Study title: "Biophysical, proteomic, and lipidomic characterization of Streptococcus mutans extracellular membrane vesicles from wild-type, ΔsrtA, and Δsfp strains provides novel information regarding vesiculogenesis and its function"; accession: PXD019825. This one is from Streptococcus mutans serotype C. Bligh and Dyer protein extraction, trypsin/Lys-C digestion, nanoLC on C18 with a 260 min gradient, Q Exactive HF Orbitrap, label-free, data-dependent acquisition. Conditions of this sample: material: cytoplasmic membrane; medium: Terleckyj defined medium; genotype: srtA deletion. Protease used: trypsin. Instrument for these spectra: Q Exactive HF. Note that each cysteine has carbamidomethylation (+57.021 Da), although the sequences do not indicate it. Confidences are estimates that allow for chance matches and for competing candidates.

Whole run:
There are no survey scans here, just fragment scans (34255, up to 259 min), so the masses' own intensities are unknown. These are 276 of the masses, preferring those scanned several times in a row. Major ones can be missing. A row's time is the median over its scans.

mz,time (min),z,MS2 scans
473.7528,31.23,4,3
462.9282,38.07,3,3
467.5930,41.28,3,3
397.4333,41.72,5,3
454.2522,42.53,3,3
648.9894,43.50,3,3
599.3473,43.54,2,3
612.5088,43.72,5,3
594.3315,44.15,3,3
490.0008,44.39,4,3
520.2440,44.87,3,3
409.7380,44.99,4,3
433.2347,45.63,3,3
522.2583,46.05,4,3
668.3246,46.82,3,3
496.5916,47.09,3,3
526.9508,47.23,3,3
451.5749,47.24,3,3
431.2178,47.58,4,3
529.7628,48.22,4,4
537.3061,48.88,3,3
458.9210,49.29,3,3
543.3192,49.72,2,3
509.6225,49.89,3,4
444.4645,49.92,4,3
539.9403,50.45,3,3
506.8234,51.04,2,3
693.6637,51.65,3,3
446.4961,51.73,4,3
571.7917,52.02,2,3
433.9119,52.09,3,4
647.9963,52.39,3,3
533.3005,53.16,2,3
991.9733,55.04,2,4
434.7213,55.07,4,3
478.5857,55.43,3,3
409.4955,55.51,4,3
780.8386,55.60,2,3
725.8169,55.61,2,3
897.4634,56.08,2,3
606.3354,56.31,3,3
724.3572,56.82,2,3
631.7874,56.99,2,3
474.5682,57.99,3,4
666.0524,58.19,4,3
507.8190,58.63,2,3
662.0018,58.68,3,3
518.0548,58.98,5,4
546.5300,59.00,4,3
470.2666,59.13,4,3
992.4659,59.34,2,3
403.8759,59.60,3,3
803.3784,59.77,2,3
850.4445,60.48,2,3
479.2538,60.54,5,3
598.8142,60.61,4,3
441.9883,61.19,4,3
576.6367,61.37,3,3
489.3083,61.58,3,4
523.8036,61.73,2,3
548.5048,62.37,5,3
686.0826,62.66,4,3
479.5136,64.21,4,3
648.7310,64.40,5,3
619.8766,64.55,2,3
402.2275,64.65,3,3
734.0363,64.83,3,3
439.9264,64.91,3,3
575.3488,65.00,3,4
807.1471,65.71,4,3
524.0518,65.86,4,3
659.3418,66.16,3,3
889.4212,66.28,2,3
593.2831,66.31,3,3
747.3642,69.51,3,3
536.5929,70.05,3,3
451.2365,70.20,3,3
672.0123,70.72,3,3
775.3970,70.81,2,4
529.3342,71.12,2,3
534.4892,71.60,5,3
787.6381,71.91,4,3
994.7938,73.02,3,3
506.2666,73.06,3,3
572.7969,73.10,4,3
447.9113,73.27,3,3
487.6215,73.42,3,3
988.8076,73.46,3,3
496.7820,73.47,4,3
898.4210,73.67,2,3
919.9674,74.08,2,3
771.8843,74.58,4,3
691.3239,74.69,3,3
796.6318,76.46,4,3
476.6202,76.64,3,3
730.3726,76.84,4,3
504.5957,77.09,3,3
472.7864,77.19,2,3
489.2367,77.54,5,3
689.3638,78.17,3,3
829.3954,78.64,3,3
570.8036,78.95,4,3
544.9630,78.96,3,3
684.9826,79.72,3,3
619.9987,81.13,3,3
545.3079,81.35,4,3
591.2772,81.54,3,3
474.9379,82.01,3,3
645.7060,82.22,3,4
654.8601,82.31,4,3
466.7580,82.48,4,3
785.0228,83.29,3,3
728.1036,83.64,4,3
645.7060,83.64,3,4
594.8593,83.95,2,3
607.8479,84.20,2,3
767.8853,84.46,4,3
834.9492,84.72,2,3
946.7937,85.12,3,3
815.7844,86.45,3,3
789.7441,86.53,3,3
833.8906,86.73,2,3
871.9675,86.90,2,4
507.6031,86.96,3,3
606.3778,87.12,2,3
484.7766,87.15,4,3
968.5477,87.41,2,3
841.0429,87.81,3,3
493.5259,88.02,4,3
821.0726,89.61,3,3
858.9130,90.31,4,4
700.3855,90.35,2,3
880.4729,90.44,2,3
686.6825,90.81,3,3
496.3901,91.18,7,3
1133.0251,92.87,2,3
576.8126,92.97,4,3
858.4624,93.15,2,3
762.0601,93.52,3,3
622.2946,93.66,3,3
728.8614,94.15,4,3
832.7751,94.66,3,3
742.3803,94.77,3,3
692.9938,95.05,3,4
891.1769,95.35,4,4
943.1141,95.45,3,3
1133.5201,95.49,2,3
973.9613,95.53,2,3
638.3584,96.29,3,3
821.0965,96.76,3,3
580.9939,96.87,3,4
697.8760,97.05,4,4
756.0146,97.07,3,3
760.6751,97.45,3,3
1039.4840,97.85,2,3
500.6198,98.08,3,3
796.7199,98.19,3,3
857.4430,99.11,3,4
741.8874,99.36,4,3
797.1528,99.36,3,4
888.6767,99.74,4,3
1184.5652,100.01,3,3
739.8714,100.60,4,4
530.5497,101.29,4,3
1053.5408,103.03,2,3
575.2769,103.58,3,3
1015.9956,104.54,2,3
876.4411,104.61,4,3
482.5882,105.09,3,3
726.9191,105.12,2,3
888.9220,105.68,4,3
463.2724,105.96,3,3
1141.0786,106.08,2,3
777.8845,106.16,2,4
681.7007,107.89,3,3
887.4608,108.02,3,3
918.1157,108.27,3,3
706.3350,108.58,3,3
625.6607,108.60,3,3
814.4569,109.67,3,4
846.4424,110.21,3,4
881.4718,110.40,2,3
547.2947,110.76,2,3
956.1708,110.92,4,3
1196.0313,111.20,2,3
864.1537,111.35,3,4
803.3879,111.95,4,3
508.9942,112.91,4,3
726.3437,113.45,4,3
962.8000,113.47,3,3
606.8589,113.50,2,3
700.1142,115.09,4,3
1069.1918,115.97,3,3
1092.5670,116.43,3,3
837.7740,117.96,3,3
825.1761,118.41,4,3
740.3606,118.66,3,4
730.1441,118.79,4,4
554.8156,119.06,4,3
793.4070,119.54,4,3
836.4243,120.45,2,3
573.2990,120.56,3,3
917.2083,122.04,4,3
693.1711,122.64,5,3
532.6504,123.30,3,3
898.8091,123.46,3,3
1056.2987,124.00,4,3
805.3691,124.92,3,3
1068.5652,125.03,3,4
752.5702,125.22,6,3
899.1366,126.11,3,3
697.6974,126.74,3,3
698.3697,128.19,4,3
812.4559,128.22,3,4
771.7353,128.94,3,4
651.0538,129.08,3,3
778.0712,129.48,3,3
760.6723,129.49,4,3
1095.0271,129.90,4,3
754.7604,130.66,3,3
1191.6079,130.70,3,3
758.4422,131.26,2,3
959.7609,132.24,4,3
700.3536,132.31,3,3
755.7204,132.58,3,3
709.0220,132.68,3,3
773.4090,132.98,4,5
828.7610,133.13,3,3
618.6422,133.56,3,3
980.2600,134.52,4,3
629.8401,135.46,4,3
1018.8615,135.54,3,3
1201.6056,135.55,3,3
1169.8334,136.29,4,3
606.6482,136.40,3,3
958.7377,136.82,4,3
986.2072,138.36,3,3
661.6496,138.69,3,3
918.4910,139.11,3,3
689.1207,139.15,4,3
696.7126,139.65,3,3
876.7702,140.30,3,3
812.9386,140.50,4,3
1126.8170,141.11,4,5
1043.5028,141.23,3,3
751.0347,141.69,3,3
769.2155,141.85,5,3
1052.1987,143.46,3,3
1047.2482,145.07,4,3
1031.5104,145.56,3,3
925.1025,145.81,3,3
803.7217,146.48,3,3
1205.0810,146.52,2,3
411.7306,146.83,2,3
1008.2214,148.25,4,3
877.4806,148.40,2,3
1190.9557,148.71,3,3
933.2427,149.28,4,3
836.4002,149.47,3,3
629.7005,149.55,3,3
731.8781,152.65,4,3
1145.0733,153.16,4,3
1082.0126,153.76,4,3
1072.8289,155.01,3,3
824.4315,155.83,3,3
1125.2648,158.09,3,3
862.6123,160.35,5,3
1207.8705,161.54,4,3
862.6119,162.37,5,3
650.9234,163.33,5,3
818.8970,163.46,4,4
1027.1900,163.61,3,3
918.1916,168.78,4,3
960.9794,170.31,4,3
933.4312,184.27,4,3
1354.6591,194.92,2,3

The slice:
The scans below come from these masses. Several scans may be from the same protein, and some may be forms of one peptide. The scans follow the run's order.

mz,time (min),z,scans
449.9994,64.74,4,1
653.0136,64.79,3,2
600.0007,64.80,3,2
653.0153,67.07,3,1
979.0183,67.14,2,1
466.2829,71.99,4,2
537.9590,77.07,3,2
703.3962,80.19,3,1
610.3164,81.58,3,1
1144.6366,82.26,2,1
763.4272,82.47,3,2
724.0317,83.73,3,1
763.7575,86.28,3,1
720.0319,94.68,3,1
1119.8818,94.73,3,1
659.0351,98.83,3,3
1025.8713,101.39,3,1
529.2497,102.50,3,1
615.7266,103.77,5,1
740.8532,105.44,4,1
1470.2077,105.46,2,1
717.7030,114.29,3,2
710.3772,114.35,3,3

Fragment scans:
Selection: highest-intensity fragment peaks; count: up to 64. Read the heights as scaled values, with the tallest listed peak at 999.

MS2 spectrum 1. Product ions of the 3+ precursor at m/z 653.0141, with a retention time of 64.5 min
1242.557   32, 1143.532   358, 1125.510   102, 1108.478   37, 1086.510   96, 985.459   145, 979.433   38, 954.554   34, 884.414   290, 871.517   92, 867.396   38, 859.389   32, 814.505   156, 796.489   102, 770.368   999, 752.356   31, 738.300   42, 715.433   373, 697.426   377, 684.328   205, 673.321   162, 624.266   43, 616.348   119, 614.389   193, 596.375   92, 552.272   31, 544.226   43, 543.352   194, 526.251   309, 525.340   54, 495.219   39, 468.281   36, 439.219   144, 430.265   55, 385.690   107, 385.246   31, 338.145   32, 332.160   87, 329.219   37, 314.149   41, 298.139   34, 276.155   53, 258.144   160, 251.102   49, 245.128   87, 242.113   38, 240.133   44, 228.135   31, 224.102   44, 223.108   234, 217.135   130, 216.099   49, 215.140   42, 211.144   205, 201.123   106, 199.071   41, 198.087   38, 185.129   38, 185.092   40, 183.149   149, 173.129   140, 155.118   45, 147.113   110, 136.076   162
Interpretation: KTVTLATVGTTNPFSYEK
Assignment confidence: 99%
Labelled peaks:
770.37	y6
697.43	b7-H2O
715.43	b7
1143.53	y10
526.25	y4
884.41	y7
223.11	SY-CO internal
543.35	b5
614.39	b6
136.08	Imm-Y
673.32	y5
258.14	y2-H2O
814.51	b8
985.46	y8
439.22	y3
173.13	TV-CO internal
217.14	PF-CO internal
147.11	y1
385.69	y6++
201.12	TV internal
796.49	b8-H2O
1125.51	y10-H2O
1086.51	y9
871.52	b9
596.38	b6-H2O
245.13	PF internal
332.16	PFS internal
430.27	b4
525.34	b5-H2O
276.16	y2
216.10	TN internal
251.10	SY internal
624.27	PFSYE internal
215.14	TL internal
314.15	PFS-H2O internal
198.09	TN-H2O internal
867.40	y7-NH3
185.13	LA internal
329.22	b3
954.55	b10-H2O
752.36	y6-H2O
385.25	VTLA internal

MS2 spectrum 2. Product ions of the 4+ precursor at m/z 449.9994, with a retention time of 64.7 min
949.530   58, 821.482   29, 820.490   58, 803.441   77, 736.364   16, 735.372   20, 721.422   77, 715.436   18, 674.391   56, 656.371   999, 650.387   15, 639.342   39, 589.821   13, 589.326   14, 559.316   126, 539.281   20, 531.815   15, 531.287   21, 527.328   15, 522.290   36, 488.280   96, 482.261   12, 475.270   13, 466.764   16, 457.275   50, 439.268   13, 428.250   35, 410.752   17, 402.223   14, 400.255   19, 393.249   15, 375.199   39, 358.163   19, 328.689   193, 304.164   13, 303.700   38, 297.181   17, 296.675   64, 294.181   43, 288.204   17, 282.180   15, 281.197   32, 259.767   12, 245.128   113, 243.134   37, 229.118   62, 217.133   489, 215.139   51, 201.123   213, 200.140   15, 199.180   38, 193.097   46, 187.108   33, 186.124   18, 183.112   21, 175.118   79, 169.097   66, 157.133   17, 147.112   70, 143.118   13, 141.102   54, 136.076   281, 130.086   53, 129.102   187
Interpretation: GKLTGYDIEVAKEVFK
Assignment confidence: 99%
Labelled peaks:
136.08	Imm-Y
129.10	y1-H2O
721.42	y6
147.11	y1
169.10	b2-NH3
949.53	y8
820.49	y7
141.10	b3-H2O++
130.09	y1-NH3
457.28	b5
294.18	y2
522.29	y4
428.25	EVAK internal
281.20	b3-H2O
735.37	b7
400.26	b4
186.12	b2
410.75	y7++
282.18	b3-NH3
393.25	y3
531.82	y9++
650.39	y5
589.33	y10++
475.27	y8++
439.27	b5-H2O

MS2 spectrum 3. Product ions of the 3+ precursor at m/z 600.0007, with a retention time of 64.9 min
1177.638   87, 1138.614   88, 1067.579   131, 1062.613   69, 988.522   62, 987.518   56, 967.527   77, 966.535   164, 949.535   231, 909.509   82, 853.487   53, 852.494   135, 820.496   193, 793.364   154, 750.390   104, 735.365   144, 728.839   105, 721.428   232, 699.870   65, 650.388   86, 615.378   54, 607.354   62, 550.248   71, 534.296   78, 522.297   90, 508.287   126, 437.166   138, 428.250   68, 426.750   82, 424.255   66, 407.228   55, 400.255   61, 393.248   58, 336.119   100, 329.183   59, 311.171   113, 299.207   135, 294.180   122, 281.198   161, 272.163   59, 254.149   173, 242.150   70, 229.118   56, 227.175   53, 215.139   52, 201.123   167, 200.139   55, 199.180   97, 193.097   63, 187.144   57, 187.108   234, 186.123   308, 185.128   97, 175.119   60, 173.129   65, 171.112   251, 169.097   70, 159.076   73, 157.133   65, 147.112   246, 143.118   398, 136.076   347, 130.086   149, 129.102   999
Interpretation: GKLTGYDIEVAKEVFK at M+1
Assignment confidence: 99%
Labelled peaks:
129.10	y1-H2O
136.08	Imm-Y
186.12	b2
147.11	y1
721.43	y6
949.54	y8
820.50	y7
281.20	b3-H2O
130.09	y1-NH3
735.37	b7
437.17	TGYD internal
299.21	b3
294.18	y2
311.17	AKE-H2O internal
336.12	GYD internal
522.30	y4
1177.64	y10
650.39	y5
169.10	b2-NH3
1062.61	y9
428.25	EVAK internal
400.26	b4
329.18	AKE internal
393.25	y3

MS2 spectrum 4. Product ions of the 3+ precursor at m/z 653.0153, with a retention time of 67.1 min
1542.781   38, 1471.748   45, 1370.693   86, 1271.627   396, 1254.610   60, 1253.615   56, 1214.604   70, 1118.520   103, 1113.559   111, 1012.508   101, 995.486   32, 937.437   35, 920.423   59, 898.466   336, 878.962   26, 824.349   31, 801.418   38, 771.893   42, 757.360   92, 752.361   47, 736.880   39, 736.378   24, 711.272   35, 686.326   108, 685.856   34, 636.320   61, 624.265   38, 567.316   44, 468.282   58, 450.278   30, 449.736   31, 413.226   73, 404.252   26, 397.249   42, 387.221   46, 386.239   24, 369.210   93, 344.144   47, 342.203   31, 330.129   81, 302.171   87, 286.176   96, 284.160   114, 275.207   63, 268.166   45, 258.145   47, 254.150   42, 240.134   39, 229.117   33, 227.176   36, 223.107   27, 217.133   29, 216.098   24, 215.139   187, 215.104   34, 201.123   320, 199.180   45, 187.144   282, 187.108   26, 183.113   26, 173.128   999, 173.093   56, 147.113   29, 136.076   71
Interpretation: TVTLATVGTTNPFSYEKK
Assignment confidence: 99%
Labelled peaks:
173.13	a2
1271.63	y11
898.47	y7
201.12	b2
187.14	TL-CO internal
215.14	TL internal
284.16	y4++
1113.56	y9
1012.51	y8
286.18	TLA internal
302.17	b3
1370.69	y12
136.08	Imm-Y
1214.60	y10
275.21	y2
636.32	y11++
1254.61	y11-NH3
468.28	b5-H2O
1253.62	y11-H2O
173.09	AT internal
752.36	PFSYEK internal
258.15	EK internal
387.22	y3-NH3
268.17	TLA-H2O internal
1471.75	y13
567.32	y4
397.25	b4-H2O
771.89	y14++
736.88	y13++ M+1
240.13	EK-H2O internal
624.27	PFSYE internal
1542.78	y14
801.42	y6
685.86	y12++
995.49	y8-NH3
449.74	y7++
147.11	y1
183.11	b2-H2O
404.25	y3
878.96	y16++
736.38	y13++
216.10	TN internal
386.24	y3-H2O
Looks chimeric with: VDDLLLITADHGNDPTYAGTDHTR, 4+, precursor 653.32. Ions: b2 215.10, b3 330.13, y3 413.23, y6 686.33, y7 757.36, y8 920.42, y10 1118.52

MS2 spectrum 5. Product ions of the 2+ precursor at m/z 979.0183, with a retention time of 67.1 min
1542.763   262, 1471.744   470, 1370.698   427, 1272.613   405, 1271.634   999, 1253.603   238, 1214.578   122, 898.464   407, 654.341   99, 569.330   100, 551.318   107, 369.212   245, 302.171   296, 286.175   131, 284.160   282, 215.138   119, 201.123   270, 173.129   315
Same neutral mass as scan 4, at another charge and at about the same time. Shared peaks include that scan's b2, b3, y7, y11, y12, y13 and y14.
Interpretation: TVTLATVGTTNPFSYEKK
Assignment confidence: 90%
Labelled peaks:
1271.63	y11
1471.74	y13
1370.70	y12
898.46	y7
173.13	a2
302.17	b3
284.16	b3-H2O
201.12	b2
1542.76	y14
1253.60	y11-H2O
286.18	TLA internal
215.14	TL internal
569.33	b6-H2O
654.34	y5

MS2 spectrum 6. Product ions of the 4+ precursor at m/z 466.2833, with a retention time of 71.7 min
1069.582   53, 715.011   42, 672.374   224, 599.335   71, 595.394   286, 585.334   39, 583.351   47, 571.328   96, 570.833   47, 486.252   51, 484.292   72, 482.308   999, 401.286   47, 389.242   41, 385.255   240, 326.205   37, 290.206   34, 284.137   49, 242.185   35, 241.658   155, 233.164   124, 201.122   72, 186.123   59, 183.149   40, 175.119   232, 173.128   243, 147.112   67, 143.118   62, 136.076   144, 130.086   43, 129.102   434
Interpretation: LKEDIKDINVVIPPLR
Assignment confidence: 99%
Labelled peaks:
482.31	y4
595.39	y5
385.26	y3
175.12	y1
241.66	y4++
599.34	b5
1069.58	b9
486.25	b4
242.19	b2

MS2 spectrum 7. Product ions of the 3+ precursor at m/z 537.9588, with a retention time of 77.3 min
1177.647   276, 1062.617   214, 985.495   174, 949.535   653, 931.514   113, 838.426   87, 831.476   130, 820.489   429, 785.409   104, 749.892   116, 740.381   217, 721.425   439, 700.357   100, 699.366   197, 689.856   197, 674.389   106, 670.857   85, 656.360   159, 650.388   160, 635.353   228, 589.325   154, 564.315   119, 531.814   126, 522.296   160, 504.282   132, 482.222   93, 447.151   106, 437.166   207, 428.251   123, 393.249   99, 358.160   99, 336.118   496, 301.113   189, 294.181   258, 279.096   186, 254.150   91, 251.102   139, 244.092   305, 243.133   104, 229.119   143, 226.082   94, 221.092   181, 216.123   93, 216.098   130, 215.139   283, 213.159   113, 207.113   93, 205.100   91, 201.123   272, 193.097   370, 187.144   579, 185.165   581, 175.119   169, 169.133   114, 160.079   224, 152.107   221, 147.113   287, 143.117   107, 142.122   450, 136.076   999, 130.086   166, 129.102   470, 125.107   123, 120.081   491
Relative to scan 2, this peptide measures about 185.11 Da lighter. Shared peaks include scan 2's y3, y4, y5, y6, y7, y8, y9++ and y10++. Shifted by that mass: scan 2's b4 to 215.14 (b2 here).
Interpretation: LTGYDIEVAKEVFK
Assignment confidence: 99%
Labelled peaks:
136.08	Imm-Y
949.54	y8
187.14	a2
336.12	GYD internal
120.08	Imm-F
129.10	y1-H2O
721.43	y6
820.49	y7
193.10	GY-CO internal
147.11	y1
215.14	b2
1177.65	y10
201.12	DI-CO internal
294.18	y2
1062.62	y9
437.17	TGYD internal
699.37	y12++
279.10	YD internal
221.09	GY internal
130.09	y1-NH3
650.39	y5
522.30	y4
589.33	y10++
229.12	DI internal
251.10	YD-CO internal
504.28	y4-H2O
531.81	y9++
428.25	EVAK internal
749.89	y13++
931.51	y8-H2O
243.13	IE internal
393.25	y3
358.16	DIE internal
254.15	b3-H2O
670.86	y11++

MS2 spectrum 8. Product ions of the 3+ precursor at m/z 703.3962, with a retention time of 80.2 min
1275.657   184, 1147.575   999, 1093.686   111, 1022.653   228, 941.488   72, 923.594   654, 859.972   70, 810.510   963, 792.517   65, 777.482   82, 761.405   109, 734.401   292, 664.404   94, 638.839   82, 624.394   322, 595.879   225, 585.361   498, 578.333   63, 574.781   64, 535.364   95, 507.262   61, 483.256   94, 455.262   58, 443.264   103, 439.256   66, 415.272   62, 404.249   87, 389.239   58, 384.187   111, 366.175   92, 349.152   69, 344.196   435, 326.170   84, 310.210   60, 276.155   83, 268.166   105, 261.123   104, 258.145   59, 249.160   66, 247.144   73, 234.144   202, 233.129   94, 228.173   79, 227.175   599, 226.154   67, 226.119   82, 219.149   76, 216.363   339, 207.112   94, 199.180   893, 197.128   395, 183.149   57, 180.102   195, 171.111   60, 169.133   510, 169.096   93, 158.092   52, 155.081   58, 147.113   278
Interpretation: LIYPVFVKPANMGSSVGISK at M+1
Assignment confidence: 90%
Labelled peaks:
1147.58	y12
199.18	a2
227.18	b2
344.20	PVF internal
734.40	y8
147.11	y1
234.14	y2
761.41	y15++
443.26	PVFV internal
404.25	y4
507.26	YPVF internal
258.15	GIS internal

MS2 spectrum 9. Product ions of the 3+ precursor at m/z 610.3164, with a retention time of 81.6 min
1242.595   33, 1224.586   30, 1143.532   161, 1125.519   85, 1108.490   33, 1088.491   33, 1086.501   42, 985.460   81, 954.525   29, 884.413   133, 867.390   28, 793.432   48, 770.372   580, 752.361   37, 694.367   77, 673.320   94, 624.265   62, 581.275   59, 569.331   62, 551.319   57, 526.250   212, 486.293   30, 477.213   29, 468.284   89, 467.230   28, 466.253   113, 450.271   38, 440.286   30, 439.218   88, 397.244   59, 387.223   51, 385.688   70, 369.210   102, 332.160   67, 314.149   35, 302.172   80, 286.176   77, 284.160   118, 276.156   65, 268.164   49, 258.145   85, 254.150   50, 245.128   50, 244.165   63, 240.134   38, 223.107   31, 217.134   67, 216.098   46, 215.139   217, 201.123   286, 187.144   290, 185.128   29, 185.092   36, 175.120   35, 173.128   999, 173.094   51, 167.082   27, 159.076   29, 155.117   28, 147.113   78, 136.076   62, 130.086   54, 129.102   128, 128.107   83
Relative to scan 1, this peptide measures about 128.09 Da lighter. Shared peaks include that scan's y4, y5, y6, y6++, y7, y8, y9 and y10. Shifted by that mass: scan 1's b3 to 201.12 (b2 here), b4 to 302.17 (b3 here), b6 to 486.29 (b5 here).
Interpretation: TVTLATVGTTNPFSYEK
Assignment confidence: 99%
Labelled peaks:
173.13	a2
770.37	y6
187.14	TL-CO internal
201.12	b2
215.14	TL internal
526.25	y4
1143.53	y10
884.41	y7
129.10	y1-H2O
284.16	b3-H2O
673.32	y5
468.28	b5-H2O
439.22	y3
258.15	y2-H2O
1125.52	y10-H2O
985.46	y8
302.17	b3
147.11	y1
286.18	TLA internal
385.69	y6++
217.13	PF-CO internal
332.16	PFS internal
276.16	y2
624.27	PFSYE internal
136.08	Imm-Y
569.33	b6-H2O
397.24	b4-H2O
130.09	y1-NH3
387.22	TLAT internal
173.09	AT internal
245.13	PF internal
268.16	TLA-H2O internal
216.10	TN internal
1086.50	y9
752.36	y6-H2O
314.15	PFS-H2O internal
1242.60	y11
486.29	b5
1224.59	y11-H2O
185.13	LA internal
159.08	GT internal
867.39	y7-NH3
Looks chimeric with: EGLMTTIHAYTGDQMVLDGPHR, 4+, precursor 611.29. Ions: y1 175.12, y4 466.25, y5 581.28, y6 694.37, y7 793.43

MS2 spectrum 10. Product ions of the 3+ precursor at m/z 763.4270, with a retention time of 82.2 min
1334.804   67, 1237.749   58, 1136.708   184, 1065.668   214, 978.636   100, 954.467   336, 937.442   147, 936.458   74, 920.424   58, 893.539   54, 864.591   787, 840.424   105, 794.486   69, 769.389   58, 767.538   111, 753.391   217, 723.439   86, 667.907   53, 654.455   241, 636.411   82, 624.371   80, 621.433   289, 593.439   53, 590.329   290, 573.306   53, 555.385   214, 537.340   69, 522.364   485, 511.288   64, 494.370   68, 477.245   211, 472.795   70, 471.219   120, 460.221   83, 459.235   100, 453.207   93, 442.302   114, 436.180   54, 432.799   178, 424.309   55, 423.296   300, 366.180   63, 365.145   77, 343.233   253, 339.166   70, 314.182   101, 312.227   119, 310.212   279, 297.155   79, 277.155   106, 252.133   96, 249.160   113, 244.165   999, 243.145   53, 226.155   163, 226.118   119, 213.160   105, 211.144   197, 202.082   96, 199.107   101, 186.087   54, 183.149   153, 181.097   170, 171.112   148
Interpretation: ANKYLYSNPTASNPLVLVVPK
Assignment confidence: 99%
Labelled peaks:
244.17	y2
864.59	y8
522.36	PLVLV internal
954.47	b8
423.30	PLVL internal
590.33	b5
621.43	PLVLVV internal
310.21	PLV internal
343.23	y3
654.46	y6
753.39	b6
555.39	y5
1065.67	y10
477.25	b4
211.14	PL internal
1136.71	y11
432.80	y8++
181.10	PT-H2O internal
226.16	y2-H2O
183.15	PL-CO internal
171.11	PT-CO internal
937.44	b8-NH3
471.22	PTASN internal
312.23	VLV internal
442.30	y4
249.16	YL-CO internal
767.54	y7
277.16	YL internal
213.16	LV internal
840.42	b7
314.18	b3
199.11	PT internal
459.24	b4-H2O
978.64	y9
202.08	SN internal
460.22	b4-NH3
297.16	b3-NH3
365.15	YSN internal
936.46	b8-H2O
1334.80	y13
1237.75	y12
186.09	b2
667.91	y13++
573.31	b5-NH3
243.15	NK internal

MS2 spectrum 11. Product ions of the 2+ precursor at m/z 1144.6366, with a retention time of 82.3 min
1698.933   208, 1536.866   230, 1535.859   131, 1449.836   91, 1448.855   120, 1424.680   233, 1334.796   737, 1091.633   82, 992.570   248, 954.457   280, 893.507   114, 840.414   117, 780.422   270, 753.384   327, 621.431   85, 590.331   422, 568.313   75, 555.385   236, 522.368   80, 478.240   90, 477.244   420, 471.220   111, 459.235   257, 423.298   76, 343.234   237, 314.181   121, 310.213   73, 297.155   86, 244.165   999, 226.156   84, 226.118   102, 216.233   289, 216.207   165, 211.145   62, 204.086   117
Same neutral mass as scan 10, in a different charge state and at about the same time. The peaks in common include scan 10's b5, b6, b7, b8, y2, y3, y5 and y13.
Interpretation: ANKYLYSNPTASNPLVLVVPK
Assignment confidence: 99%
Labelled peaks:
244.17	y2
1334.80	y13
590.33	b5
477.24	b4
753.38	b6
954.46	b8
459.24	b4-H2O
343.23	y3
555.39	y5
1424.68	b13
1536.87	y15 M+1
1698.93	y16
1535.86	y15
314.18	b3
1448.86	y14
840.41	b7
471.22	PTASN internal
297.16	b3-NH3
621.43	PLVLVV internal
226.16	y2-H2O
423.30	PLVL internal
568.31	KYLY internal
310.21	PLV internal
211.15	PL internal

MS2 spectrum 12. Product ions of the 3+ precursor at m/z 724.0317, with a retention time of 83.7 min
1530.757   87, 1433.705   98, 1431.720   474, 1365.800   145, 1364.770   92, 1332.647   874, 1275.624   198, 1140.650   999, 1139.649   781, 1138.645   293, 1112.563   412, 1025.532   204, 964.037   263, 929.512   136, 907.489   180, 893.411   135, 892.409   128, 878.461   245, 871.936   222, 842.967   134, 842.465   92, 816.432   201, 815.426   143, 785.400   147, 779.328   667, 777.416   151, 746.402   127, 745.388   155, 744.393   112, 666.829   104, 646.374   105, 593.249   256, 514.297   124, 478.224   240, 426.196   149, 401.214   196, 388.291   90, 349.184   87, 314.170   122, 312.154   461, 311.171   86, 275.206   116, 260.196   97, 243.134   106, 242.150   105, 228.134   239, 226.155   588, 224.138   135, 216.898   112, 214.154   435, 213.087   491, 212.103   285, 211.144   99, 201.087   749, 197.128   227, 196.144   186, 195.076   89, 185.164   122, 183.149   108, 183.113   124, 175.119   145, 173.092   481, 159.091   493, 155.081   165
Interpretation: unassigned

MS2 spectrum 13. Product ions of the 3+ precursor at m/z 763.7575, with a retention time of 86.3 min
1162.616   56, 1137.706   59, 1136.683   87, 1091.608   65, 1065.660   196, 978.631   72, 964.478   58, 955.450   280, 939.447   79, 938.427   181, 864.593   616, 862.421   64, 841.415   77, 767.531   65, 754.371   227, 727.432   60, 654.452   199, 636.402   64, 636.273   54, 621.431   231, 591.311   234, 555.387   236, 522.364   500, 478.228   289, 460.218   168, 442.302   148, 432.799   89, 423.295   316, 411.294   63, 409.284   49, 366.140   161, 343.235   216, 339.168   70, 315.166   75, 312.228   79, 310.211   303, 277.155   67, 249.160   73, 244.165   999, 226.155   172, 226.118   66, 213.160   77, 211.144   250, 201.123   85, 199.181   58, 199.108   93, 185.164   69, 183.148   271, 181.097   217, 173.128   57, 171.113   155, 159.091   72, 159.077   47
Compared with scan 10, this peptide measures about 0.99 Da heavier. The peaks in common include scan 10's y4, y5, y6, y7, y8, y8++, y9 and y10. Shifted by that mass: scan 10's b3 to 315.17, b4 to 478.23, b5 to 591.31, b6 to 754.37, b7 to 841.42.
Interpretation: AN[Deamidated]KYLYSNPTASNPLVLVVPK
Assignment confidence: 95%
Labelled peaks:
244.17	y2
864.59	y8
522.36	PLVLV internal
423.30	PLVL internal
310.21	PLV internal
478.23	b4
955.45	b8
183.15	PL-CO internal
211.14	PL internal
555.39	y5
591.31	b5
621.43	PLVLVV internal
754.37	b6
181.10	PT-H2O internal
343.24	y3
654.45	y6
1065.66	y10
938.43	b8-NH3
226.16	y2-H2O
460.22	b4-H2O
171.11	PT-CO internal
442.30	y4
199.11	PT internal
432.80	y8++
312.23	VLV internal
213.16	LV internal
841.42	b7
315.17	b3
249.16	YL-CO internal
978.63	y9
185.16	LV-CO internal
277.16	YL internal
767.53	y7
411.29	VLVV internal
159.08	a2

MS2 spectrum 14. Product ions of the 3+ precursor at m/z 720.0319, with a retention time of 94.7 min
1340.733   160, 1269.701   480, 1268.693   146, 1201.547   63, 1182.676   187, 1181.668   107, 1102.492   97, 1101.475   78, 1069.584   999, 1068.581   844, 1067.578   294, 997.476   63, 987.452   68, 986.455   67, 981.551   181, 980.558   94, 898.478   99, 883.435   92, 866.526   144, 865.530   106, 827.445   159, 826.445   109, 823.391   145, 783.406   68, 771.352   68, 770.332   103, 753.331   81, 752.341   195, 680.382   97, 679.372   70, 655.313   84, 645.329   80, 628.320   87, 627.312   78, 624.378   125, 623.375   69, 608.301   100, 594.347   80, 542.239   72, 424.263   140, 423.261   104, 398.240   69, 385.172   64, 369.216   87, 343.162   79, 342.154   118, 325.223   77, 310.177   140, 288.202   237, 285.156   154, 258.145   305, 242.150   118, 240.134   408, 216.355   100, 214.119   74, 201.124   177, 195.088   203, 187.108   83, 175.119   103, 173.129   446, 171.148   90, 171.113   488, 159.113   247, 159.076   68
Interpretation: GHFAELDLNAKPSLAFEGLE
Assignment confidence: 90%
Labelled peaks:
195.09	b2
752.34	b7-H2O
342.15	b3
770.33	b7
883.44	b8
655.31	b6
542.24	b5
997.48	b9

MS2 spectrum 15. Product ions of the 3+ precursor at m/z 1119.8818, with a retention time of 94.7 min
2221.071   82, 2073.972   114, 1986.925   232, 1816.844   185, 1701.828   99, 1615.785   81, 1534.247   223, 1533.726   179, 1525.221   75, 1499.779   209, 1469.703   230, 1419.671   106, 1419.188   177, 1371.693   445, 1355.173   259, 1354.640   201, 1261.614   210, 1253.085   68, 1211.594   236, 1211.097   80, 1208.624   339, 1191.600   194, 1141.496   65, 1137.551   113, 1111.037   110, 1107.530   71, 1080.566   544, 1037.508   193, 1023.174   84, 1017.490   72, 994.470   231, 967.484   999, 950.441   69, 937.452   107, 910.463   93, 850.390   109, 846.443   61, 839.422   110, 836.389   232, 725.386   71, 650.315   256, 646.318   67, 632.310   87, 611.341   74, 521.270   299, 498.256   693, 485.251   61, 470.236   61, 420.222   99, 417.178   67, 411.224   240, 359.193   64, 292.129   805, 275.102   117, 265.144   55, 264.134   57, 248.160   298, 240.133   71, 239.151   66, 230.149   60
Interpretation: YQKTEWTSIFSGLDSDKYQIGANNISYTK
Assignment confidence: 99%
Labelled peaks:
967.48	y9
292.13	b2
498.26	y4
1080.57	y10
1371.69	y12
1208.62	y11
521.27	b4
248.16	y2
650.32	b5
411.22	y3
836.39	b6
1986.93	b17
1469.70	y26++
1261.61	y23++
1499.78	y13
1354.64	y24++
1191.60	y11-NH3
1037.51	y19++
1816.84	y16
1533.73	y27++
1419.19	y25++
275.10	b2-NH3
2073.97	y19
1137.55	b9
839.42	y7
1111.04	y20++
937.45	b7
420.22	b3
1701.83	y15
910.46	y8
632.31	b5-H2O
2221.07	y20
1211.10	y22++
1525.22	y27-NH3++
611.34	y5
725.39	y6
950.44	y9-NH3
417.18	TEW internal
359.19	KTE internal
230.15	y2-H2O
264.13	a2

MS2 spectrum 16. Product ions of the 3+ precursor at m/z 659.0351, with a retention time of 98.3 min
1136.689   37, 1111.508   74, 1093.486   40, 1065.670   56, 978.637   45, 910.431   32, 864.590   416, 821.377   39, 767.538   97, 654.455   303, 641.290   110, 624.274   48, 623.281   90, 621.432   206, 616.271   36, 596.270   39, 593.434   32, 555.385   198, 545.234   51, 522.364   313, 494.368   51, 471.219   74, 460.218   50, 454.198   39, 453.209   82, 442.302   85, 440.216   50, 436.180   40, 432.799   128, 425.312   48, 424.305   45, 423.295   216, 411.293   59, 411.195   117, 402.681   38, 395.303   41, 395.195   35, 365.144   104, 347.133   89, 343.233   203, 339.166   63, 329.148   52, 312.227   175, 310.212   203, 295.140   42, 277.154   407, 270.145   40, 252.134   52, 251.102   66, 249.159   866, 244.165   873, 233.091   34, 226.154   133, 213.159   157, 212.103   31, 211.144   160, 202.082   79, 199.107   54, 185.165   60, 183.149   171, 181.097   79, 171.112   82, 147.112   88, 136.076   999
Relative to scan 11, the neutral mass is about 313.18 Da lighter. Shared peaks include scan 11's y2, y3 and y5. Shifted by that mass: that scan's b5 to 277.15 (b2 here), b6 to 440.22 (b3 here), b8 to 641.29 (b5 here), b13 to 1111.51 (b10 here).
Interpretation: YLYSNPTASNPLVLVVPK
Assignment confidence: 99%
Labelled peaks:
136.08	Imm-Y
244.17	y2
249.16	a2
864.59	y8
277.15	b2
522.36	PLVLV internal
654.46	y6
423.30	PLVL internal
621.43	PLVLVV internal
310.21	PLV internal
343.23	y3
555.39	y5
312.23	VLV internal
183.15	PL-CO internal
211.14	PL internal
213.16	LV internal
226.15	y2-H2O
432.80	y8++
641.29	b5
365.14	YSN internal
767.54	y7
623.28	b5-H2O
347.13	YSN-H2O internal
147.11	y1
442.30	y4
171.11	PT-CO internal
202.08	SN internal
181.10	PT-H2O internal
471.22	PTASN internal
1111.51	b10
251.10	YS internal
185.17	LV-CO internal
411.29	VLVV internal
1065.67	y10
199.11	PT internal
252.13	PTA-H2O internal
440.22	b3
425.31	LVLV internal
978.64	y9
1093.49	b10-H2O
270.15	PTA internal
821.38	b7-H2O
233.09	YS-H2O internal
910.43	b8
212.10	NP internal

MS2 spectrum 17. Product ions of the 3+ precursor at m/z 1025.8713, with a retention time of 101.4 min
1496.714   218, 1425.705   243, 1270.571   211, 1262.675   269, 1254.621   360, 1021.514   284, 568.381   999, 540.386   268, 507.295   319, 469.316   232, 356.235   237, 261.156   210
Interpretation: KNILVPEAAEDLDGLAYLQGKDVDFVNK at M+1
Assignment confidence: 80%
Not ruled out: KNILVPEAAEDLDGLAYLQ[Deamidated]GKDVDFVNK 10%
Labelled peaks (top candidate):
568.38	b5
507.30	y4
1021.51	y9
1262.68	y11
540.39	a5
356.24	b3
469.32	b4
261.16	y2

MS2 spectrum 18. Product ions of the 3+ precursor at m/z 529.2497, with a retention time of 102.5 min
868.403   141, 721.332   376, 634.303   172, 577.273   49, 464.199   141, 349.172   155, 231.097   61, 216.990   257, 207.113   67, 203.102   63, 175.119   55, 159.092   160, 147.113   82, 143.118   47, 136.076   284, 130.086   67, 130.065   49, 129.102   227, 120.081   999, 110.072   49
Interpretation: TEWTSIFSGLDSDK
Assignment confidence: 99%
Labelled peaks:
120.08	Imm-F
721.33	y7
129.10	y1-H2O
634.30	y6
159.09	Imm-W
349.17	y3
464.20	y4
868.40	y8
147.11	y1
130.09	y1-NH3
203.10	a2
231.10	b2
577.27	y5

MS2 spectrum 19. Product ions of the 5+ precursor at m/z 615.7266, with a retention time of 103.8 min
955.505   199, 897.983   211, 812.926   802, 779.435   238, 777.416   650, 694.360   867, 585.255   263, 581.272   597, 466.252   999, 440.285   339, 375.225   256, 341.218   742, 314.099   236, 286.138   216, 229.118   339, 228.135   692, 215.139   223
Interpretation: NILVPEAAEDLDGLAYLQGKDVDFVNKK
Assignment confidence: 90%
Labelled peaks:
812.93	y14++
341.22	b3
228.14	b2
777.42	y13++
440.29	b4
229.12	DL internal
286.14	LDG internal
897.98	y16++
955.51	y17++

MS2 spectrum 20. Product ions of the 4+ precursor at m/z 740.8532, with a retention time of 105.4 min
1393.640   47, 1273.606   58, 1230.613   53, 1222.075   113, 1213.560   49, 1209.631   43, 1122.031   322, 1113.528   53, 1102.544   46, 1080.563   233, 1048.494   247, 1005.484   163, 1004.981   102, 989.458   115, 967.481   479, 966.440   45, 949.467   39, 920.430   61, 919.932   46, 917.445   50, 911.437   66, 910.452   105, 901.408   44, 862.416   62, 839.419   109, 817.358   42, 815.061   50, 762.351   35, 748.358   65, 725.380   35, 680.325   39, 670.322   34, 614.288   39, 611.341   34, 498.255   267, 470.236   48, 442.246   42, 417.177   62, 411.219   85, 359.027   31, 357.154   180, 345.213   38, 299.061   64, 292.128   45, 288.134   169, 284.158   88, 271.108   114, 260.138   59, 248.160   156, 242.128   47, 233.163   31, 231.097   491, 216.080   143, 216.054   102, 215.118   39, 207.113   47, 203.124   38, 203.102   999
Interpretation: unidentified

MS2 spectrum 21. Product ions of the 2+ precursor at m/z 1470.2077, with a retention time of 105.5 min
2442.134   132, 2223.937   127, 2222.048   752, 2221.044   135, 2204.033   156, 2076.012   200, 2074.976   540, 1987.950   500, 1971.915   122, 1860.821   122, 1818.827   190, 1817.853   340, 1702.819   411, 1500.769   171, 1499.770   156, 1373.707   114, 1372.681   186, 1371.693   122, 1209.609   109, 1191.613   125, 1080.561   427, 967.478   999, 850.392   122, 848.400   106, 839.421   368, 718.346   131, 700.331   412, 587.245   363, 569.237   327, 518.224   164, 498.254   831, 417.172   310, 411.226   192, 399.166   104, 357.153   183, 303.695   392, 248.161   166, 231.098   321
Compared with scan 15, this peptide measures about 418.22 Da lighter. Shared peaks include scan 15's y2, y3, y4, y7, y9 and y10.
Interpretation: TEWTSIFSGLDSDKYQ[Deamidated]IGANNISYTK
Assignment confidence: 95%
Labelled peaks:
967.48	y9
498.25	y4
2222.05	y20
2074.98	y19
1987.95	y18
1080.56	y10
700.33	b6-H2O
1702.82	y15
839.42	y7
587.25	b5-H2O
1817.85	y16
231.10	b2
417.17	b3
411.23	y3
1372.68	y12
357.15	GANN internal
1500.77	y13
248.16	y2
518.22	b4
2204.03	y20-H2O
2442.13	b22
718.35	b6
1191.61	y11-H2O
1209.61	y11
399.17	b3-H2O

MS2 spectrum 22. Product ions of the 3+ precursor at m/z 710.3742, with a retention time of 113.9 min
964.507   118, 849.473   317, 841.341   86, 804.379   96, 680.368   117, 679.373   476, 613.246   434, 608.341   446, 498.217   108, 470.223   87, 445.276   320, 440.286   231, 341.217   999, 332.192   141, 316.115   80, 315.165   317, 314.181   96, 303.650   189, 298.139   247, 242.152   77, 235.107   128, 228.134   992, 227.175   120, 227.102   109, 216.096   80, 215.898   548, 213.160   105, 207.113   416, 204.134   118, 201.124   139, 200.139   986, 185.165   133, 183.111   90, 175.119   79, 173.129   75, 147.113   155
Relative to scan 19, this peptide measures about 945.50 Da lighter. Recurring here: that scan's b2, b3 and b4.
Interpretation: NILVPEAAEDLDGLAYLQGK
Assignment confidence: 99%
Labelled peaks:
341.22	b3
228.13	b2
200.14	a2
679.37	y6
608.34	y5
613.25	PEAAED internal
207.11	AY-CO internal
445.28	y4
315.17	y3-NH3
298.14	PEA internal
440.29	b4
147.11	y1
332.19	y3
185.17	LV-CO internal
235.11	AY internal
227.18	IL internal
204.13	y2
964.51	y9
227.10	PE internal
498.22	PEAAE internal
213.16	LV internal
314.18	y3-H2O
316.12	AED internal
242.15	LQ internal

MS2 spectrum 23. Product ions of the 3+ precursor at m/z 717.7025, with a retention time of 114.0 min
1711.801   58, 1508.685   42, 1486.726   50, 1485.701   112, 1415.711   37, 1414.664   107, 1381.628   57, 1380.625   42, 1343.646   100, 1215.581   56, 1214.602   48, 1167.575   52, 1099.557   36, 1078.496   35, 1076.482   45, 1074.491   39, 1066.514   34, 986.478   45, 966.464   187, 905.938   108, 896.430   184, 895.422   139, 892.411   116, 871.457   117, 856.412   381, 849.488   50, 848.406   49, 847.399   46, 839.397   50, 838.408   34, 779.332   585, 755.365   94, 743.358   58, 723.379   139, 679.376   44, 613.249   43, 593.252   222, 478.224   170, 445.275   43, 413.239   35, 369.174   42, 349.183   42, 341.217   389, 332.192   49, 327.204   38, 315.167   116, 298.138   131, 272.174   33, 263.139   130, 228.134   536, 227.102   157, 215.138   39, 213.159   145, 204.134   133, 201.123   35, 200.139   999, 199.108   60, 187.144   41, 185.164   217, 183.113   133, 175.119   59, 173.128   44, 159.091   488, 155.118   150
Relative to scan 22, this peptide measures about 21.98 Da heavier. Shared peaks include that scan's b2, b3, y2, y3, y4 and y6. Moved by the same mass: that scan's y9 to 986.48.
Interpretation: NILVPEAAEDLDGLAYLQGK + a sodium ion in place of a proton (+21.982 Da) (site open)
Assignment confidence: 90%
Labelled peaks:
200.14	a2
228.13	b2
341.22	b3
856.41	y16++
185.16	LV-CO internal
227.10	PE internal
213.16	LV internal
204.13	y2
298.14	PEA internal
315.17	y3-NH3
1485.70	y14
905.94	y17++
1414.66	y13
1343.65	y12
199.11	PE-CO internal
1711.80	y16
743.36	y14++
849.49	y8
332.19	y3
1214.60	y11
847.40	y16-H2O++
986.48	y9
679.38	y6
445.28	y4
613.25	PEAAED internal
369.17	PEAA internal
1099.56	y10

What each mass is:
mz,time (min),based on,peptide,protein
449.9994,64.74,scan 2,GKLTGYDIEVAKEVFK,Amino acid ABC transporter substrate-binding protein (A0AAX1K2E1)
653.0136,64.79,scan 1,KTVTLATVGTTNPFSYEK,Amino acid ABC transporter substrate-binding protein (A0AAX1K2E1)
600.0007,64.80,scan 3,GKLTGYDIEVAKEVFK at M+1,Amino acid ABC transporter substrate-binding protein (A0AAX1K2E1)
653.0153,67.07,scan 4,TVTLATVGTTNPFSYEKK,Amino acid ABC transporter substrate-binding protein (A0AAX1K2E1)
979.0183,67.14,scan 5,TVTLATVGTTNPFSYEKK,Amino acid ABC transporter substrate-binding protein (A0AAX1K2E1)
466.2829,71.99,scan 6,LKEDIKDINVVIPPLR,tsaD
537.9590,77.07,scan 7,LTGYDIEVAKEVFK,Amino acid ABC transporter substrate-binding protein (A0AAX1K2E1)
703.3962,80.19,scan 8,LIYPVFVKPANMGSSVGISK at M+1,ddl
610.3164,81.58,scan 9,TVTLATVGTTNPFSYEK,Amino acid ABC transporter substrate-binding protein (A0AAX1K2E1)
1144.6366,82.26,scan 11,ANKYLYSNPTASNPLVLVVPK,Amino acid ABC transporter substrate-binding protein (A0AAX1K2E1)
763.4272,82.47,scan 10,ANKYLYSNPTASNPLVLVVPK,Amino acid ABC transporter substrate-binding protein (A0AAX1K2E1)
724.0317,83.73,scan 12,no label,-
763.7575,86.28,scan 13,AN[Deamidated]KYLYSNPTASNPLVLVVPK,Amino acid ABC transporter substrate-binding protein (A0AAX1K2E1)
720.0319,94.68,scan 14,GHFAELDLNAKPSLAFEGLE,tsaD
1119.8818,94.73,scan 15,YQKTEWTSIFSGLDSDKYQIGANNISYTK,Amino acid ABC transporter substrate-binding protein (A0AAX1K2E1)
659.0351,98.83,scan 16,YLYSNPTASNPLVLVVPK,Amino acid ABC transporter substrate-binding protein (A0AAX1K2E1)
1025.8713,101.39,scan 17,KNILVPEAAEDLDGLAYLQGKDVDFVNK at M+1 (uncertain),pgi
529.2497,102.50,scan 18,TEWTSIFSGLDSDK,Amino acid ABC transporter substrate-binding protein (A0AAX1K2E1)
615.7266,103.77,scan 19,NILVPEAAEDLDGLAYLQGKDVDFVNKK,pgi
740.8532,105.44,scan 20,no label,-
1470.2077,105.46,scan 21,TEWTSIFSGLDSDKYQ[Deamidated]IGANNISYTK,Amino acid ABC transporter substrate-binding protein (A0AAX1K2E1)
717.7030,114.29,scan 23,NILVPEAAEDLDGLAYLQGK with a sodium ion in place of a proton (+21.982 Da); the site is not settled,pgi
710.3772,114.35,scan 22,NILVPEAAEDLDGLAYLQGK,pgi

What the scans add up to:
- Scans 1, 2, 3, 4, 5, 7, 9, 10, 11, 13, 15, 16, 18 and 21: 10 peptides of Amino acid ABC transporter substrate-binding protein (IGS65_008915, A0AAX1K2E1). These scans cover residues 30-64, 73-101 and 104-124 of its 267 residues.
- Scans 6 and 14: 2 peptides of tRNA N6-adenosine threonylcarbamoyltransferase (tsaD, Q8DVT0). These scans cover residues 282-297 and 317-336 of its 336 residues.
- Scans 17, 19, 22 and 23: 3 peptides of Glucose-6-phosphate isomerase (pgi, Q9X670). These scans cover residues 337-365 of its 449 residues.